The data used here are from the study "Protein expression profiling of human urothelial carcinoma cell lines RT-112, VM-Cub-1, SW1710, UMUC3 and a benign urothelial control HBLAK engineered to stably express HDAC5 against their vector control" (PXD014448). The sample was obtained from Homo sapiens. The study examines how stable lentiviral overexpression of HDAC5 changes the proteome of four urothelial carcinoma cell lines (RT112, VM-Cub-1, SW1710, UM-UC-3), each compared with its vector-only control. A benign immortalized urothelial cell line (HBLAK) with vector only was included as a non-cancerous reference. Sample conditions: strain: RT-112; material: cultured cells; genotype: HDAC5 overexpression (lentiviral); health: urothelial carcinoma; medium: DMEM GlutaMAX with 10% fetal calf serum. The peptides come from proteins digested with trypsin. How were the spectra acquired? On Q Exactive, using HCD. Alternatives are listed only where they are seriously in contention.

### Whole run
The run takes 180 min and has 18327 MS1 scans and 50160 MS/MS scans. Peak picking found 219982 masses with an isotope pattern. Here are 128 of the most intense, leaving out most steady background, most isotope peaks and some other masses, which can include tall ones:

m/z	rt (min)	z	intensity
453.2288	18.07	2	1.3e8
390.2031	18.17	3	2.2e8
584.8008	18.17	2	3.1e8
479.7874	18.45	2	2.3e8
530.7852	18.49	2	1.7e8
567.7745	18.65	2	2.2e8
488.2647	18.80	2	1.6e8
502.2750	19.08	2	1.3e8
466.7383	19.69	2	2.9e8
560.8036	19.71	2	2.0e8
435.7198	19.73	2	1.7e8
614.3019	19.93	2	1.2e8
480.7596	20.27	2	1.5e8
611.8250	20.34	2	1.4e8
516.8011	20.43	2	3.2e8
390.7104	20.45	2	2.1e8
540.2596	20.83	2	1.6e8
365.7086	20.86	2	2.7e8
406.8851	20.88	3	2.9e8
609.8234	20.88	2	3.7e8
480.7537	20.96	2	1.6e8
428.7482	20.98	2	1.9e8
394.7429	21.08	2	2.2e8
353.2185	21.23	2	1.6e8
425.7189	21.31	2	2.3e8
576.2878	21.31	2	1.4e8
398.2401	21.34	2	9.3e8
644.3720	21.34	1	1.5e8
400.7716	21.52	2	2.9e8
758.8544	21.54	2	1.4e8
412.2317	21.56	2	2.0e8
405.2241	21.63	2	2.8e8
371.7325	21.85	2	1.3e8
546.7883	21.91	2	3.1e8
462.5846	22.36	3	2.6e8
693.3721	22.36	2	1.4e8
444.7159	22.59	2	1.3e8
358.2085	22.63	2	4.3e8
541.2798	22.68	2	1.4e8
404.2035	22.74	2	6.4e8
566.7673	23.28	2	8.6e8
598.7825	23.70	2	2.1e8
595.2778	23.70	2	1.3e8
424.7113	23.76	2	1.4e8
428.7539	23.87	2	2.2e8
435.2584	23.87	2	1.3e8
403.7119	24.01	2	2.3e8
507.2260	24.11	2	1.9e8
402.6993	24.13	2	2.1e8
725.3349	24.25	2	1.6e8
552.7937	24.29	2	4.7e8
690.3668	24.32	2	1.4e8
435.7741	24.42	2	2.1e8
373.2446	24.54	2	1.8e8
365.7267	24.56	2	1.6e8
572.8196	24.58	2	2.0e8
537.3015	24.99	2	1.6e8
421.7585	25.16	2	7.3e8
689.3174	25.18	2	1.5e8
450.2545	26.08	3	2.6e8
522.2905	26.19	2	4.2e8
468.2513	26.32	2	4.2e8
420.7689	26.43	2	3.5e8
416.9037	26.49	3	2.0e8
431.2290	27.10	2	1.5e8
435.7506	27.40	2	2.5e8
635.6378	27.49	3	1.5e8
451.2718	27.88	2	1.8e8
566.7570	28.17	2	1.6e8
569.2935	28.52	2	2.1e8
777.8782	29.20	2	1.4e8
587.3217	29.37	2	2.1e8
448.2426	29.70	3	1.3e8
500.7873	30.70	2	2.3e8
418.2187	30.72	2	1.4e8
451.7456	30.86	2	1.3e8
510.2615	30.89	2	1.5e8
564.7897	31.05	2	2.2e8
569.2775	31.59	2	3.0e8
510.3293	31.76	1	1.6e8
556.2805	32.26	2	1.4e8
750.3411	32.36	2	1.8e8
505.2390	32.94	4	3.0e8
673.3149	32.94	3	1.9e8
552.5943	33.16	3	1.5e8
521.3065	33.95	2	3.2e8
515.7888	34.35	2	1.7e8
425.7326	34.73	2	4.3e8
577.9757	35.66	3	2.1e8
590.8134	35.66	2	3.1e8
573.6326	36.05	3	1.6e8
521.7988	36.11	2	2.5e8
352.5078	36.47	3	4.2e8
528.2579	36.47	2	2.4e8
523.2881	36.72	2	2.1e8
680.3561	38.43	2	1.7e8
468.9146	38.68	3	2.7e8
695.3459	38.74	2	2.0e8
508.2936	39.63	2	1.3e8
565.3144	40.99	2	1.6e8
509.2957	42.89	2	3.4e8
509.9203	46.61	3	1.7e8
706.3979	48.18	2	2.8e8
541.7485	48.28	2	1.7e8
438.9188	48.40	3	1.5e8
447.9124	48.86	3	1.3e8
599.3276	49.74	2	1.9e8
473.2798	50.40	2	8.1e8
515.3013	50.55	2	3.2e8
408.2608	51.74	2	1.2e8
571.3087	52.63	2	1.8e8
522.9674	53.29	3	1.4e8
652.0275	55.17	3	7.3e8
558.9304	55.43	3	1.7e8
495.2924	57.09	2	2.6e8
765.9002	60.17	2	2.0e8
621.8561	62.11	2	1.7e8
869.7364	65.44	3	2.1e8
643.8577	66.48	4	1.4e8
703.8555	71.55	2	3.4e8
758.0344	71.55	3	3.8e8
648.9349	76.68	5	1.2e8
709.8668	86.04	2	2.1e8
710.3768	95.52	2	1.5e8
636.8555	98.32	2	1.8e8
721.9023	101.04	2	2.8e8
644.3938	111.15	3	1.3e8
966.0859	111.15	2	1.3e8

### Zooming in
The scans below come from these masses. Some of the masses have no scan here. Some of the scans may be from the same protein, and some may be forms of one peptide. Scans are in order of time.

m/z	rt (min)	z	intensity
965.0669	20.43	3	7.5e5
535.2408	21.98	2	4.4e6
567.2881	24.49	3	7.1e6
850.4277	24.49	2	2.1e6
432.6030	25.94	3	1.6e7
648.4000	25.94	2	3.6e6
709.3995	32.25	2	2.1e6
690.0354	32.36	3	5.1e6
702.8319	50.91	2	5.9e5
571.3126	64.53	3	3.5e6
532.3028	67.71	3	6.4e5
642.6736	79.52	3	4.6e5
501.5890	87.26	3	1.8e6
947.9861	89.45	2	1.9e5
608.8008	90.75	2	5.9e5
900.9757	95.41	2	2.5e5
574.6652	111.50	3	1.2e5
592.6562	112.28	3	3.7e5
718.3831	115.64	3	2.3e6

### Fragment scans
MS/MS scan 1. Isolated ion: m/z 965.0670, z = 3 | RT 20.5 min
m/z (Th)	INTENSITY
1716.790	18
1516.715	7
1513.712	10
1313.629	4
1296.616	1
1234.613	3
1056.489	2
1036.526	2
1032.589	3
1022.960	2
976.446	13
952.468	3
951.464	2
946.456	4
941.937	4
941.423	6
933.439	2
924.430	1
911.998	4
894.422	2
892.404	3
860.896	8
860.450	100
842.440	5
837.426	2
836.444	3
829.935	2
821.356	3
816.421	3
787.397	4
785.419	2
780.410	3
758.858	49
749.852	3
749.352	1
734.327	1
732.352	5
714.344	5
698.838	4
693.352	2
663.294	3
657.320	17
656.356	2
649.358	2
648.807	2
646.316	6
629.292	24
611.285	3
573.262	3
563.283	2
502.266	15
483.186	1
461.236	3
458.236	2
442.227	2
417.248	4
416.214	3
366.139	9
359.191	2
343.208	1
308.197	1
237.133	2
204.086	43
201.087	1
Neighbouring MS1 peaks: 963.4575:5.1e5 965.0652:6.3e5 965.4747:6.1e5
Ions assigned:
| m/z | ion |
|---|---|
| 461.236 | y4 |
| 663.294 | y6 +SD |
| 734.327 | y7 +A |
| 821.356 | y8 +S |
| 892.404 | y9 +A |
| 1313.629 | y13 |
| 657.320 | y13²⁺ |
| 201.087 | b2 +AE |
| 693.352 | b7 |
| 1296.616 | y13-NH3 |
| 648.807 | y13-NH3²⁺ |
| 204.086 | HexNAc |
| 366.139 | HexHexNAc |
| 1513.712 | Y0 |
| 1716.790 | Y1 |
| 308.197 | int(PPL) |
Possible peptides:
1. AEPPLN[+1378.4757]ASASDQGEK selected as M+1 (90%)
Protein: Hypoxia up-regulated protein 1 (HYOU1, Q9Y4L1)

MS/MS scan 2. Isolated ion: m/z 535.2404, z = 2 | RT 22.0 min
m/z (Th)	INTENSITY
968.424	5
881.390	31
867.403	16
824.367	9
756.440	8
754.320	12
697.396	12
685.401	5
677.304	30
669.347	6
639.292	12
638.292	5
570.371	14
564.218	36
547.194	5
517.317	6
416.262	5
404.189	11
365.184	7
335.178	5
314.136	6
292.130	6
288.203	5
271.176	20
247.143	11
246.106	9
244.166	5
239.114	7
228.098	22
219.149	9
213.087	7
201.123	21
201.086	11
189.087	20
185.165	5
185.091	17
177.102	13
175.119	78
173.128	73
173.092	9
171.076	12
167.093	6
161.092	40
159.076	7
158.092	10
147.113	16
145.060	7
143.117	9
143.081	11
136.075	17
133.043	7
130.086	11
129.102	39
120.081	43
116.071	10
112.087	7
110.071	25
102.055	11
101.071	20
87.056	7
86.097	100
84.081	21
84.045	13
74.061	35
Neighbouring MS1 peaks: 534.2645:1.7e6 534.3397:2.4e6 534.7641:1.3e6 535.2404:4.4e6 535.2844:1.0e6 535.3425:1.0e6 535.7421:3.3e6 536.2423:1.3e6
Ions assigned:
| m/z | ion |
|---|---|
| 175.119 | y1 +R |
| 404.189 | y3 +ND |
| 564.218 | y4 +C[+57.0215] |
| 677.304 | y5 +L |
| 824.367 | y6 +F |
| 881.390 | y7 +G |
| 968.424 | y8 +S |
| 189.087 | b2 +TS |
| 246.106 | b3 +G |
| 158.092 | y1-NH3 |
| 547.194 | y4-NH3 |
| 171.076 | b2-H2O |
| 228.098 | b3-H2O |
| 74.061 | a1 |
| 161.092 | a2 |
| 145.060 | int(SG) |
| 292.130 | int(SGF) |
| 86.097 | imm L/I |
| 87.056 | imm N |
| 112.087 | imm R-NH3 |
| 120.081 | imm F |
| 133.043 | imm C(cam) |
Possible peptides:
1. TSGFLC[+57.0215]NDR (99%)
Protein: Integrin beta-4 (ITGB4, P16144)

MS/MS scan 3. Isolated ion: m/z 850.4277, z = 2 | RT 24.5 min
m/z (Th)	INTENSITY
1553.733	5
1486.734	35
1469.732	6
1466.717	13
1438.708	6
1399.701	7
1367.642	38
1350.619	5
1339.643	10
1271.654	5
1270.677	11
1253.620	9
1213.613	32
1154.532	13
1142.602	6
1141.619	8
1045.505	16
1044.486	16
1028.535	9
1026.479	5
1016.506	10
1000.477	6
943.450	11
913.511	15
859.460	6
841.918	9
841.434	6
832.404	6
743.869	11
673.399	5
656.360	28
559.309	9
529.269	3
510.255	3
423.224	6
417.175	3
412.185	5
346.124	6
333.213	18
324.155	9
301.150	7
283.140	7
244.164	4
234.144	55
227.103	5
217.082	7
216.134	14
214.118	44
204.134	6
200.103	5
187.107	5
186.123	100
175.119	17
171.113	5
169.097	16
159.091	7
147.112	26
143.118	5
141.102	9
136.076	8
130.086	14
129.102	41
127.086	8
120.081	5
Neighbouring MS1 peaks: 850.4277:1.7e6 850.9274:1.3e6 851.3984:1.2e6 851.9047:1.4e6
Ions assigned:
| m/z | ion |
|---|---|
| 147.112 | y1 +K |
| 234.144 | y2 +S |
| 333.213 | y3 +V |
| 559.309 | y5 +PE |
| 656.360 | y6 +P |
| 913.511 | y8 +RT |
| 1028.535 | y9 +D |
| 1141.619 | y10 +L |
| 1399.701 | y12 +EE |
| 1486.734 | y13 +S |
| 743.869 | y13²⁺ |
| 214.118 | b2 +NV |
| 301.150 | b3 +S |
| 943.450 | b8 |
| 1044.486 | b9 +T |
| 1367.642 | b12 +PPE |
| 1466.717 | b13 +V |
| 1553.733 | b14 +S |
| 129.102 | y1-H2O |
| 130.086 | y1-NH3 |
| 216.134 | y2-H2O |
| 283.140 | b3-H2O |
| 412.185 | b4-H2O |
| 1026.479 | b9-H2O |
| 1350.619 | b12-NH3 |
| 186.123 | a2 |
| 1339.643 | a12 |
| 1438.708 | a13 |
| 841.918 | prec-NH3²⁺ |
| 169.097 | int(VS-H2O) |
| 187.107 | int(VS) |
| 217.082 | int(SE) |
| 227.103 | int(PE) |
| 324.155 | int(PPE) |
| 346.124 | int(SEE) |
| 423.224 | int(PPEV) |
| 510.255 | int(PPEVS) |
Possible peptides:
1. NVSEELDRTPPEVSK (99%)
Protein: Splicing factor 3B subunit 3 (SF3B3, Q15393)

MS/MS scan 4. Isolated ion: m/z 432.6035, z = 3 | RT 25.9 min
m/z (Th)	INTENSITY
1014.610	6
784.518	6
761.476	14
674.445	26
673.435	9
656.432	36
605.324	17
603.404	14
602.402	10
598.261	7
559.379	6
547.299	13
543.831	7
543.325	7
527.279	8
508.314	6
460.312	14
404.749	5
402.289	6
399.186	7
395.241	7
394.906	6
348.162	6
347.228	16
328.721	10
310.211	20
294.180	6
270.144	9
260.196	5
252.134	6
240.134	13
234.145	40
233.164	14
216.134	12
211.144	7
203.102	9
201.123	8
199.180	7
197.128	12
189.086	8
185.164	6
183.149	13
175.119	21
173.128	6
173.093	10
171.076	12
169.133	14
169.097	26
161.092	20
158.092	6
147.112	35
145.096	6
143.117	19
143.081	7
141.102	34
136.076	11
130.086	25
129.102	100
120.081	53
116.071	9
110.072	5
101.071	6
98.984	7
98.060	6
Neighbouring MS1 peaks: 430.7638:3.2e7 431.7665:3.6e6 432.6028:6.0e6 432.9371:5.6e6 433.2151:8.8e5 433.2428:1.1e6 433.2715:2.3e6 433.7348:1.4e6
Ions assigned:
| m/z | ion |
|---|---|
| 147.112 | y1 +K |
| 234.145 | y2 +S |
| 347.228 | y3 +L |
| 460.312 | y4 +L |
| 559.379 | y5 +V |
| 656.432 | y6 +P |
| 328.721 | y6²⁺ |
| 1014.610 | y9 +TEK |
| 543.325 | y10²⁺ +A |
| 394.906 | y11³⁺ +P |
| 211.144 | b2 +LP |
| 129.102 | y1-H2O |
| 130.086 | y1-NH3 |
| 216.134 | y2-H2O |
| 183.149 | a2 |
| 252.134 | int(PAT-H2O) |
| 270.144 | int(PAT) |
| 310.211 | int(PVL) |
| 399.186 | int(PATE) |
| 527.279 | int(PATEK) |
| 395.241 | y11³⁺ isotope |
| 543.831 | y10²⁺ isotope |
Possible peptides:
1. LPATEKPVLLSK (99%)
Protein: Hypoxia up-regulated protein 1 (HYOU1, Q9Y4L1)

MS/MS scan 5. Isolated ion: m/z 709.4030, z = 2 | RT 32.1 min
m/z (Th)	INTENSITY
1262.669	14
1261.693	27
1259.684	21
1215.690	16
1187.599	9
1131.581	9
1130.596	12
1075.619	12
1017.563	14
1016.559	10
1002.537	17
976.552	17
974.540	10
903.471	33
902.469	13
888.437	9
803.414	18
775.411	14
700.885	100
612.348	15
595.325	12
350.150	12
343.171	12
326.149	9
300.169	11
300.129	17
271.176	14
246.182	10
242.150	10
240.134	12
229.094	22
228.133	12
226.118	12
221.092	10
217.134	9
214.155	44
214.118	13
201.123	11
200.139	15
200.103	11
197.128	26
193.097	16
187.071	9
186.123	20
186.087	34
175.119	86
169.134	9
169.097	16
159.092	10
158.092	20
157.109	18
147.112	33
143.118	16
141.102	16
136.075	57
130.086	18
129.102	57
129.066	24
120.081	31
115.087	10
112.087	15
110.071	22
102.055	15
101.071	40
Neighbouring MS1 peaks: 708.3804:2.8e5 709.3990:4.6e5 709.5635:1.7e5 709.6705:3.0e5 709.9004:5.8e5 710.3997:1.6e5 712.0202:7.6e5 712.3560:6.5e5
Ions assigned:
| m/z | ion |
|---|---|
| 175.119 | y1 +R |
| 976.552 | y8 |
| 1075.619 | y9 +V |
| 1261.693 | y11 +GE |
| 343.171 | b3 +RGE |
| 612.348 | b6 +VGI |
| 775.411 | b7 +Y |
| 903.471 | b8 +Q |
| 1002.537 | b9 +V |
| 1130.596 | b10 +Q |
| 157.109 | y1-H2O |
| 158.092 | y1-NH3 |
| 271.176 | y2-NH3 |
| 326.149 | b3-NH3 |
| 595.325 | b6-NH3 |
| 974.540 | a9 |
| 700.885 | prec-NH3²⁺ |
| 101.071 | imm Q |
| 102.055 | imm E |
| 112.087 | imm R-NH3 |
| 136.075 | imm Y |
Possible peptides:
1. RGEVGIYQVQLR (90%)
Protein: Integrin beta-4 (ITGB4, P16144)

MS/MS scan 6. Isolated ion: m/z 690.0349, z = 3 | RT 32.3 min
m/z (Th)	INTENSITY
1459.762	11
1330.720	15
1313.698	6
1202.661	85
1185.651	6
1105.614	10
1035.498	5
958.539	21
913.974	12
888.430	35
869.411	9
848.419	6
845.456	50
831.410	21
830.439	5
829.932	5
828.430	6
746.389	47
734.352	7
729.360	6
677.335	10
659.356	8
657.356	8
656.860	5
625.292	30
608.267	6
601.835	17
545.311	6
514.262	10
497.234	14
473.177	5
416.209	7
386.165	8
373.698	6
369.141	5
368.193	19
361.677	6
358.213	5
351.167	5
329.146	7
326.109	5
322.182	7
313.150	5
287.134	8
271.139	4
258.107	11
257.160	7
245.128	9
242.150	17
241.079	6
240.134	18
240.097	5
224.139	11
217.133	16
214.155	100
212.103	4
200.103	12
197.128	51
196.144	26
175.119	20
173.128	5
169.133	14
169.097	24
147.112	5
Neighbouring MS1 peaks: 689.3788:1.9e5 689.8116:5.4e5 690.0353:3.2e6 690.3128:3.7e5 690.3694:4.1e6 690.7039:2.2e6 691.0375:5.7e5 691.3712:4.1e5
Ions assigned:
| m/z | ion |
|---|---|
| 175.119 | y1 +R |
| 545.311 | y4 +QNK |
| 659.356 | y5 +N |
| 746.389 | y6 +S |
| 373.698 | y6²⁺ |
| 845.456 | y7 +V |
| 958.539 | y8 +I |
| 1105.614 | y9 +F |
| 1202.661 | y10 +P |
| 601.835 | y10²⁺ |
| 1330.720 | y11 +Q |
| 1459.762 | y12 +E |
| 829.932 | y14²⁺ +AQ |
| 913.974 | y16²⁺ +PA |
| 242.150 | b2 +QI |
| 729.360 | y6-NH3 |
| 828.430 | y7-NH3 |
| 1313.698 | y11-NH3 |
| 656.860 | y11-H2O²⁺ |
| 657.356 | y11-NH3²⁺ |
| 224.139 | b2-H2O |
| 848.419 | b8-H2O |
| 214.155 | a2 |
| 169.097 | int(PA) |
| 200.103 | int(AQ) |
| 217.133 | int(PF-CO) |
| 240.097 | int(QE-H2O) |
| 240.134 | int(PAA) |
| 245.128 | int(PF) |
| 258.107 | int(QE) |
| 271.139 | int(AAQ) |
| 329.146 | int(AQE) |
| 358.213 | int(PFI) |
| 368.193 | int(PAAQ) |
| 386.165 | int(QEQ) |
| 497.234 | int(PAAQE) |
| 625.292 | int(PAAQEQ) |
| 830.439 | y14²⁺ isotope |
Possible peptides:
1. QIPAAQEQPFIVSNQNKR (99%)
Protein: Integrin alpha-2 (ITGA2, P17301)

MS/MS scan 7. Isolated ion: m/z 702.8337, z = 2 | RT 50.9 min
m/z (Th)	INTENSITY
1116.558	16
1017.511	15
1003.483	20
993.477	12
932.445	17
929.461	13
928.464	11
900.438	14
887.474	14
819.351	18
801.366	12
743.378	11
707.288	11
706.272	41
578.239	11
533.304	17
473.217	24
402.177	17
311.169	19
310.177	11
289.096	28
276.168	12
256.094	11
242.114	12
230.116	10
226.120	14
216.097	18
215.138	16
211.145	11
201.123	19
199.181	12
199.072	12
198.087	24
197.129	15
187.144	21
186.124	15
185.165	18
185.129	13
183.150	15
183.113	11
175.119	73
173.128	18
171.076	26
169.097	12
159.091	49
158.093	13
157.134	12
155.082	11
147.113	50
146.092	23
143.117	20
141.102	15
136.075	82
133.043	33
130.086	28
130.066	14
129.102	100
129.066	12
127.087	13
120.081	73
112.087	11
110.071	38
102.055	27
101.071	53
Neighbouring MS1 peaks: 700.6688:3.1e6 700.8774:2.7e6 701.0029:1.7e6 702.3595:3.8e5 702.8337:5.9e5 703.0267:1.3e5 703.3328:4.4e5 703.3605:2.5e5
Ions assigned:
| m/z | ion |
|---|---|
| 175.119 | y1 +R |
| 706.272 | y5 |
| 819.351 | y6 +L |
| 932.445 | y7 +L |
| 1003.483 | y8 +A |
| 1116.558 | y9 +L |
| 129.066 | b1 +[+57.0215]-A |
| 289.096 | b2 +C[+57.0215] |
| 402.177 | b3 +L |
| 473.217 | b4 +A |
| 158.093 | y1-NH3 |
| 101.071 | a1 |
| 112.087 | imm R-NH3 |
| 133.043 | imm C(cam) |
Possible peptides:
1. [+57.0215]-AC[+57.0215]LALLPC[+57.0215]C[+57.0215]NR (90%)
Protein: Integrin beta-4 (ITGB4, P16144)

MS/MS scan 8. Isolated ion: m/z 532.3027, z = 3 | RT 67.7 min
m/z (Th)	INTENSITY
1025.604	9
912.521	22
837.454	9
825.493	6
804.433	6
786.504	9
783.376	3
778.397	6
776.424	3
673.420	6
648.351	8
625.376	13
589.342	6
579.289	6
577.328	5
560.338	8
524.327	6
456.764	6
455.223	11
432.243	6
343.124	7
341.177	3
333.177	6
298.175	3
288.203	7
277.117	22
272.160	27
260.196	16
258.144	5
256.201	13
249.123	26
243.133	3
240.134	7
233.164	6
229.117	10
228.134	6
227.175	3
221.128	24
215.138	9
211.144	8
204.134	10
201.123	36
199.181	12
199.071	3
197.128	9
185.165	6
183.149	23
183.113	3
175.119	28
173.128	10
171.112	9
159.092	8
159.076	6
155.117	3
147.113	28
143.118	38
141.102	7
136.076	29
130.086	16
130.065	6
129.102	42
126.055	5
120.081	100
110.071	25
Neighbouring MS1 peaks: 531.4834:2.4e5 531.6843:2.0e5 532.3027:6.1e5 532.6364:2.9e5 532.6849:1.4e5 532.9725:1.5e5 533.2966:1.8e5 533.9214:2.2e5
Ions assigned:
| m/z | ion |
|---|---|
| 175.119 | y1 +R |
| 288.203 | y2 +L |
| 524.327 | y4 +HV |
| 625.376 | y5 +T |
| 825.493 | y7 +SL |
| 912.521 | y8 +S |
| 456.764 | y8²⁺ |
| 1025.604 | y9 +L |
| 199.071 | b2-NH3 |
| 343.124 | b4-NH3 |
| 455.223 | b5-H2O |
| 110.071 | imm H |
Possible peptides:
1. QSGSLPLSSLTHVLR (99%)
Protein: Origin recognition complex subunit 2 (ORC2, Q13416)

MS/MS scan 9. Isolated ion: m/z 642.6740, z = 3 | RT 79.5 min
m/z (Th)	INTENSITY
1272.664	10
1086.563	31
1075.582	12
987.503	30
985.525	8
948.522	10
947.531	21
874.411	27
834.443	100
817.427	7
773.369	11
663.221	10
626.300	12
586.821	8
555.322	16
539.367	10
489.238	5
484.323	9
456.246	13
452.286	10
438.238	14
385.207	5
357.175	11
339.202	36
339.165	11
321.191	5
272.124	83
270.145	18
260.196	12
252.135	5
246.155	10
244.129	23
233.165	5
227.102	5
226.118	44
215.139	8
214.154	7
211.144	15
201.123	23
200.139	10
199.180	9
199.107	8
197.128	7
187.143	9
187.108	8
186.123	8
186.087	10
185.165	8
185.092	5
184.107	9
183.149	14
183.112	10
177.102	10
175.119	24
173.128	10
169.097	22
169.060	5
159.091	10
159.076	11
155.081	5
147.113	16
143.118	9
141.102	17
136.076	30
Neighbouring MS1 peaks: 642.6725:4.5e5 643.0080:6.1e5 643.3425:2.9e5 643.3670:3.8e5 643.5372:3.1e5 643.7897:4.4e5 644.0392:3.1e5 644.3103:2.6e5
Ions assigned:
| m/z | ion |
|---|---|
| 175.119 | y1 +R |
| 246.155 | y2 +A |
| 489.238 | y4 +NE |
| 626.300 | y5 +H |
| 773.369 | y6 +F |
| 874.411 | y7 +T |
| 987.503 | y8 +I |
| 1086.563 | y9 +V |
| 1272.664 | y11 +SV |
| 272.124 | b2 +[+57.0215]-VD |
| 385.207 | b3 +L |
| 244.129 | a2 |
| 252.135 | int(PAT-H2O) |
| 270.145 | int(PAT) |
| 357.175 | int(PATS) |
| 456.246 | int(PATSV) |
Possible peptides:
1. [+57.0215]-VDLPATSVVITFHNEAR (70%)
2. none of these (30%)
Protein: Polypeptide N-acetylgalactosaminyltransferase 2 (GALNT2, Q10471), if the peptide is right

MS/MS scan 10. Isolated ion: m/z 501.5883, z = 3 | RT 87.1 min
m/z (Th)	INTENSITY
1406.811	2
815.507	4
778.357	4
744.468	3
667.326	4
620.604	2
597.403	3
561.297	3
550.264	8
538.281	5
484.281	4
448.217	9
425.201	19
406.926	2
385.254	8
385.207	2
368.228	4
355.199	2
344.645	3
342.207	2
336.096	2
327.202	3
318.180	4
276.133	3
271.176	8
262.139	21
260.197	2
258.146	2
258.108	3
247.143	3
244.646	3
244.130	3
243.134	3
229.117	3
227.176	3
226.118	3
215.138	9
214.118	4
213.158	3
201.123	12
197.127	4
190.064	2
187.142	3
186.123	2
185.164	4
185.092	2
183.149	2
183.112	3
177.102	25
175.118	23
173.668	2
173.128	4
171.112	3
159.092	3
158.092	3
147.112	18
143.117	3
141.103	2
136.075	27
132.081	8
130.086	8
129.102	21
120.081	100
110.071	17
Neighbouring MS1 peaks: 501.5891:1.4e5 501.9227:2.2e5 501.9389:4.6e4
Ions assigned:
| m/z | ion |
|---|---|
| 147.112 | y1 +K |
| 262.139 | y2 +D |
| 425.201 | y3 +Y |
| 538.281 | y4 +I |
| 667.326 | y5 +E |
| 448.217 | b3 +[+57.0215]-FKD |
| 561.297 | b4 +I |
| 129.102 | y1-H2O |
| 130.086 | y1-NH3 |
| 244.130 | y2-H2O |
| 778.357 | y6-NH3 |
| 158.092 | b2-H2O²⁺ |
| 177.102 | a1 |
| 201.123 | int(DI-CO) |
| 215.138 | int(EI-CO) |
| 229.117 | int(DI) |
| 243.134 | int(EI) |
| 258.108 | int(QE) |
| 276.133 | int(FQ) |
| 120.081 | imm F |
| 136.075 | imm Y |
Possible peptides:
1. [+57.0215]-FKDIFQEIYDK (70%)
2. none of these (30%)
Protein: Isocitrate dehydrogenase [NADP] cytoplasmic (IDH1, O75874), if the peptide is right

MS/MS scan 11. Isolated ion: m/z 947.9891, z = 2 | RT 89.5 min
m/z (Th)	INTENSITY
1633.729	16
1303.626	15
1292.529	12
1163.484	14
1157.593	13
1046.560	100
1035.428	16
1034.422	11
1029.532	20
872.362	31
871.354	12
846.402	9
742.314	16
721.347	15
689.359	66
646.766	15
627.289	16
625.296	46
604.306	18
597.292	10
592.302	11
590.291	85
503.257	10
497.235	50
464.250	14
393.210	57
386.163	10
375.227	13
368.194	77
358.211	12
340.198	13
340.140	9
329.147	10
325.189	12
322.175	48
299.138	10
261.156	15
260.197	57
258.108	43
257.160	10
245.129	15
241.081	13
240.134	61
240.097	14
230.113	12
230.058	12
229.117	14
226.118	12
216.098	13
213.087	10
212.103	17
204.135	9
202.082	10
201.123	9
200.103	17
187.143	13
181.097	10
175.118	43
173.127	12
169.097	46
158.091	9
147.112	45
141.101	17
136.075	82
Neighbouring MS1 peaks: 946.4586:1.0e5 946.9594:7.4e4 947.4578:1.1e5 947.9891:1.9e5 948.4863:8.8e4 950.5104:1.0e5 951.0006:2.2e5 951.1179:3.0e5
Ions assigned:
| m/z | ion |
|---|---|
| 147.112 | y1 +K |
| 261.156 | y2 +N |
| 503.257 | y4 +NQ |
| 590.291 | y5 +S |
| 689.359 | y6 +V |
| 1046.560 | y9 +PFI |
| 322.175 | b3 +[-17.0265]-QIP |
| 393.210 | b4 +A |
| 464.250 | b5 +A |
| 592.302 | b6 +Q |
| 721.347 | b7 +E |
| 1029.532 | y9-NH3 |
| 1157.593 | y10-NH3 |
| 240.134 | int(PAA) |
| 329.147 | int(AQE) |
| 358.211 | int(PFI) |
| 368.194 | int(PAAQ) |
| 386.163 | int(QEQ) |
| 497.235 | int(PAAQE) |
| 625.296 | int(PAAQEQ) |
Possible peptides:
1. [-17.0265]-QIPAAQEQPFIVSNQNK (99%)
Protein: Integrin alpha-2 (ITGA2, P17301)

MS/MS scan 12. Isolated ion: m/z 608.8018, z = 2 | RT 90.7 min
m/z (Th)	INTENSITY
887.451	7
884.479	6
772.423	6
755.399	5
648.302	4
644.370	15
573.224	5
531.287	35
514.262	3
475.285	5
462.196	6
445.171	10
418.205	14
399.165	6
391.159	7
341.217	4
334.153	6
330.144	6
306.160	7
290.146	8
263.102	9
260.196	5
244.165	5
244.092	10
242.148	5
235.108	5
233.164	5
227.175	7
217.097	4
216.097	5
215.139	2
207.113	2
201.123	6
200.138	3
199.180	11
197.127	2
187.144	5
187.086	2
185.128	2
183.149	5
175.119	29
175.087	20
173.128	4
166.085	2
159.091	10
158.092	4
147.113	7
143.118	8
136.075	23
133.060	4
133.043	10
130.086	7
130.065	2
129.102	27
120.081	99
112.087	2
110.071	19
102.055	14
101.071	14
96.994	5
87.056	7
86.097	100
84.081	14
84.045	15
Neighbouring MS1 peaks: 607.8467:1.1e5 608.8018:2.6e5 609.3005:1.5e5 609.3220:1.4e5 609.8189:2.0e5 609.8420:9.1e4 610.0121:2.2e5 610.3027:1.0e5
Ions assigned:
| m/z | ion |
|---|---|
| 175.119 | y1 +R |
| 290.146 | y2 +D |
| 418.205 | y3 +Q |
| 531.287 | y4 +L |
| 644.370 | y5 +I |
| 772.423 | y6 +Q |
| 887.451 | y7 +D |
| 330.144 | b3 +[-17.0265]-QAF |
| 445.171 | b4 +D |
| 573.224 | b5 +Q |
| 158.092 | y1-NH3 |
| 514.262 | y4-NH3 |
| 755.399 | y6-NH3 |
| 84.045 | a1 |
| 199.180 | int(IL-CO) |
| 216.097 | int(DQ-CO) |
| 227.175 | int(IL) |
| 235.108 | int(FD-CO) |
| 242.148 | int(QI) |
| 244.092 | int(DQ) |
| 263.102 | int(FD) |
| 391.159 | int(FDQ) |
| 462.196 | int(AFDQ) |
| 86.097 | imm L/I |
| 101.071 | imm Q |
| 112.087 | imm R-NH3 |
| 120.081 | imm F |
Possible peptides:
1. [-17.0265]-QAFDQILQDR (99%)
Protein: Integrin alpha-2 (ITGA2, P17301)

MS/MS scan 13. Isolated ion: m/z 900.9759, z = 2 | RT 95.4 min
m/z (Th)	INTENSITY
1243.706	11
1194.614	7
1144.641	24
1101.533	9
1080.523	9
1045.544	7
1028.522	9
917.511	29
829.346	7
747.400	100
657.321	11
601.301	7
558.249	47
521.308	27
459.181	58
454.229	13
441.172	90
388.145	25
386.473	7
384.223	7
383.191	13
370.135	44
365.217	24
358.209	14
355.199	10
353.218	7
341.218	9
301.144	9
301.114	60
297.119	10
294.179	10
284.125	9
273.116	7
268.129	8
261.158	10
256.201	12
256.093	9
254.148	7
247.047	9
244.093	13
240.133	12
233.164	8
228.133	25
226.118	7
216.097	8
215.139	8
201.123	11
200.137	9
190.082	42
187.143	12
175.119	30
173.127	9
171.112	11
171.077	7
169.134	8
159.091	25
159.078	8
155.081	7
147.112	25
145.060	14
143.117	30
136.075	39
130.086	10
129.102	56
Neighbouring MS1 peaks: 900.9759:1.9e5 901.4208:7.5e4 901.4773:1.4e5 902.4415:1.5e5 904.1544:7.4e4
Ions assigned:
| m/z | ion |
|---|---|
| 147.112 | y1 +K |
| 294.179 | y2 +F |
| 365.217 | y3 +A |
| 521.308 | y5 +GV |
| 747.400 | y7 +PE |
| 917.511 | y9 +GL |
| 1144.641 | y11 +VQ |
| 1243.706 | y12 +V |
| 301.114 | b2 +[+57.0215]-DQ |
| 388.145 | b3 +S |
| 459.181 | b4 +A |
| 558.249 | b5 +V |
| 657.321 | b6 +V |
| 129.102 | y1-H2O |
| 130.086 | y1-NH3 |
| 1028.522 | y10-NH3 |
| 370.135 | b3-H2O |
| 441.172 | b4-H2O |
| 145.060 | a1 |
| 273.116 | a2 |
| 143.117 | int(AV-CO) |
| 159.078 | int(SA) |
| 171.112 | int(AV) |
| 200.137 | int(VQ-CO) |
| 216.097 | int(QS) |
| 228.133 | int(VQ) |
| 284.125 | int(PEG) |
| 383.191 | int(PEGV) |
| 384.223 | int(VVQG) |
| 454.229 | int(PEGVA) |
Possible peptides:
1. [+57.0215]-DQSAVVVQGLPEGVAFK (75%)
2. none of these (25%)
Protein: General transcription factor II-I (GTF2I, P78347), if the peptide is right

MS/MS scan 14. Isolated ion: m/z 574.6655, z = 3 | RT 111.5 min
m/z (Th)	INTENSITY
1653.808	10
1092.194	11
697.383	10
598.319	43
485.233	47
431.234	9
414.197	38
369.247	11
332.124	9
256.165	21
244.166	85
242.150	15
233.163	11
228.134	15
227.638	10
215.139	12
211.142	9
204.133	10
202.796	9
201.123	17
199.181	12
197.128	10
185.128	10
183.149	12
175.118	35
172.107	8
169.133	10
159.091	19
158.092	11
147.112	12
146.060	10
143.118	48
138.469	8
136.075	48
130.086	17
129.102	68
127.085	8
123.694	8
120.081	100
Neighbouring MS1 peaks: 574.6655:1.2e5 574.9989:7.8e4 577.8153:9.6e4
Ions assigned:
| m/z | ion |
|---|---|
| 147.112 | y1 +K |
| 244.166 | y2 +P |
| 414.197 | b3 +[+57.0215]-INE |
| 485.233 | b4 +A |
| 598.319 | b5 +I |
| 697.383 | b6 +V |
| 129.102 | y1-H2O |
| 130.086 | y1-NH3 |
| 143.118 | a1 |
| 369.247 | int(AIIA) |
Possible peptides:
1. [+57.0215]-INEAIVAVQAIIADPK (40%)
2. none of these (60%)
Protein: RNA transcription, translation and transport factor protein (RTRAF, Q9Y224), if the peptide is right

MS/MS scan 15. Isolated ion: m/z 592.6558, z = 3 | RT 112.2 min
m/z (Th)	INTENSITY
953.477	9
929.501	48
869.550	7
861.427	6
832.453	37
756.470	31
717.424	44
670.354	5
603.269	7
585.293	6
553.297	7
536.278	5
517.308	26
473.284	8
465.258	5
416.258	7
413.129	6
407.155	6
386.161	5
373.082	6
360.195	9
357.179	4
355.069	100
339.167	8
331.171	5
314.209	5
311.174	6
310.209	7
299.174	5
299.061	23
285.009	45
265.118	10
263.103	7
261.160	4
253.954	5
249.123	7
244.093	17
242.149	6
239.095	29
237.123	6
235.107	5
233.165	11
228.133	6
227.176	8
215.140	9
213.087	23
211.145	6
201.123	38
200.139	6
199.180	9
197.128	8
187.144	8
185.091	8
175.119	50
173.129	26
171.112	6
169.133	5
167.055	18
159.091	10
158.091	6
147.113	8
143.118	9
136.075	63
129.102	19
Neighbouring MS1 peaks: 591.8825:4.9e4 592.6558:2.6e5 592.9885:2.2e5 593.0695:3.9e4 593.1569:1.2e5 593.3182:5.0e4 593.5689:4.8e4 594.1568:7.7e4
Ions assigned:
| m/z | ion |
|---|---|
| 175.119 | y1 +R |
| 416.258 | y3 +QL |
| 517.308 | y4 +T |
| 717.424 | y6 +SL |
| 832.453 | y7 +D |
| 929.501 | y8 +P |
| 465.258 | y8²⁺ |
| 244.093 | b2 +EN |
| 357.179 | b3 +L |
| 158.091 | y1-NH3 |
| 339.167 | b3-H2O |
| 553.297 | b5-H2O |
| 136.075 | imm Y |
Possible peptides:
1. ENLLTYLPDSLTQLR (99%)
Protein: Leucine-rich repeat-containing protein 1 (LRRC1, Q9BTT6)

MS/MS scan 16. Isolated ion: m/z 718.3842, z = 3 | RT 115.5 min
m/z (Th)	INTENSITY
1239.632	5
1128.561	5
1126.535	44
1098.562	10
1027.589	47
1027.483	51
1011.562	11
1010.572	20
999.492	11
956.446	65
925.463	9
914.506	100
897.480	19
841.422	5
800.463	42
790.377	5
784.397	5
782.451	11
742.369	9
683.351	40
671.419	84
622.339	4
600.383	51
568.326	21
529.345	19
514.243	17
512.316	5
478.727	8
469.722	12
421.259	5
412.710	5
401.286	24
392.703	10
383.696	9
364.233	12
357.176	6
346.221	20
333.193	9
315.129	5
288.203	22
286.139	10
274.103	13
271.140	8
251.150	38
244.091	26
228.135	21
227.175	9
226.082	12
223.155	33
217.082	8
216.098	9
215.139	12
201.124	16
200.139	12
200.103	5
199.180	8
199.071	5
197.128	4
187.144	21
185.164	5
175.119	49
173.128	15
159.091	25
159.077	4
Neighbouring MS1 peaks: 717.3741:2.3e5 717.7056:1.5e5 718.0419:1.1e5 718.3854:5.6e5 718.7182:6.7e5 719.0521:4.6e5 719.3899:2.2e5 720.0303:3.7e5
Ions assigned:
| m/z | ion |
|---|---|
| 175.119 | y1 +R |
| 288.203 | y2 +L |
| 401.286 | y3 +I |
| 529.345 | y4 +Q |
| 600.383 | y5 +A |
| 671.419 | y6 +A |
| 800.463 | y7 +E |
| 914.506 | y8 +N |
| 1027.589 | y9 +L |
| 251.150 | b2 +HI |
| 364.233 | b3 +L |
| 421.259 | b4 +G |
| 568.326 | b5 +F |
| 683.351 | b6 +D |
| 784.397 | b7 +T |
| 392.703 | b7²⁺ |
| 841.422 | b8 +G |
| 956.446 | b9 +D |
| 478.727 | b9²⁺ |
| 1027.483 | b10 +A |
| 514.243 | b10²⁺ |
| 1239.632 | b12 +VL |
| 512.316 | y4-NH3 |
| 782.451 | y7-H2O |
| 897.480 | y8-NH3 |
| 1010.572 | y9-NH3 |
| 346.221 | b3-H2O |
| 383.696 | b7-H2O²⁺ |
| 469.722 | b9-H2O²⁺ |
| 223.155 | a2 |
| 999.492 | a10 |
| 159.077 | int(TG) |
| 199.071 | int(DT-H2O) |
| 199.180 | int(IL-CO) |
| 200.103 | int(AQ) |
| 200.139 | int(LN-CO) |
| 216.098 | int(NE-CO) |
| 217.082 | int(DT) |
| 226.082 | int(NE-H2O) |
| 227.175 | int(IL) |
| 228.135 | int(LN) |
| 244.091 | int(NE) |
| 271.140 | int(AAQ) |
| 274.103 | int(DTG) |
| 286.139 | int(DAV) |
| 315.129 | int(NEA) |
| 357.176 | int(LNE) |
Possible peptides:
1. HILGFDTGDAVLNEAAQILR (99%)
Protein: RNA transcription, translation and transport factor protein (RTRAF, Q9Y224)

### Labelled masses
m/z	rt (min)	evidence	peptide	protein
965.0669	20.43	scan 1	AEPPLN[+1378.4757]ASASDQGEK selected as M+1	HYOU1
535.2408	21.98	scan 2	TSGFLC[+57.0215]NDR	ITGB4
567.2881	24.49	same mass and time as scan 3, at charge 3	NVSEELDRTPPEVSK	SF3B3
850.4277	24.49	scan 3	NVSEELDRTPPEVSK	SF3B3
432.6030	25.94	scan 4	LPATEKPVLLSK	HYOU1
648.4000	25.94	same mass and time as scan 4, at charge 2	LPATEKPVLLSK	HYOU1
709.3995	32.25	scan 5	RGEVGIYQVQLR	ITGB4
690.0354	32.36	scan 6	QIPAAQEQPFIVSNQNKR	ITGA2
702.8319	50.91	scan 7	[+57.0215]-AC[+57.0215]LALLPC[+57.0215]C[+57.0215]NR	ITGB4
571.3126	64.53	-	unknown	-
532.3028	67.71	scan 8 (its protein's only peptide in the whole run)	QSGSLPLSSLTHVLR	ORC2 (rests on one peptide)
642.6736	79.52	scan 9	[+57.0215]-VDLPATSVVITFHNEAR (uncertain)	GALNT2, if the peptide is right
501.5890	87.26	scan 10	[+57.0215]-FKDIFQEIYDK (uncertain)	IDH1, if the peptide is right
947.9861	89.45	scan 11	[-17.0265]-QIPAAQEQPFIVSNQNK	ITGA2
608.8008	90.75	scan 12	[-17.0265]-QAFDQILQDR	ITGA2
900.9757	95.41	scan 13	[+57.0215]-DQSAVVVQGLPEGVAFK (uncertain)	GTF2I, if the peptide is right
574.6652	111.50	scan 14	[+57.0215]-INEAIVAVQAIIADPK (only a guess)	RTRAF, if the peptide is right
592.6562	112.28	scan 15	ENLLTYLPDSLTQLR	LRRC1
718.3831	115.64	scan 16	HILGFDTGDAVLNEAAQILR	RTRAF

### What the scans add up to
- Scans 1 and 4: 2 peptides of Hypoxia up-regulated protein 1 (HYOU1, Q9Y4L1). These scans cover residues 878-889 and 926-940 of its 999 residues.
- Scans 2, 5 and 7: 3 peptides of Integrin beta-4 (ITGB4, P16144). These scans cover residues 402-413, 546-554 and 741-751 of its 1822 residues.
- Scans 6, 11 and 12: 3 peptides of Integrin alpha-2 (ITGA2, P17301). These scans cover residues 422-431 and 805-822 of its 1181 residues.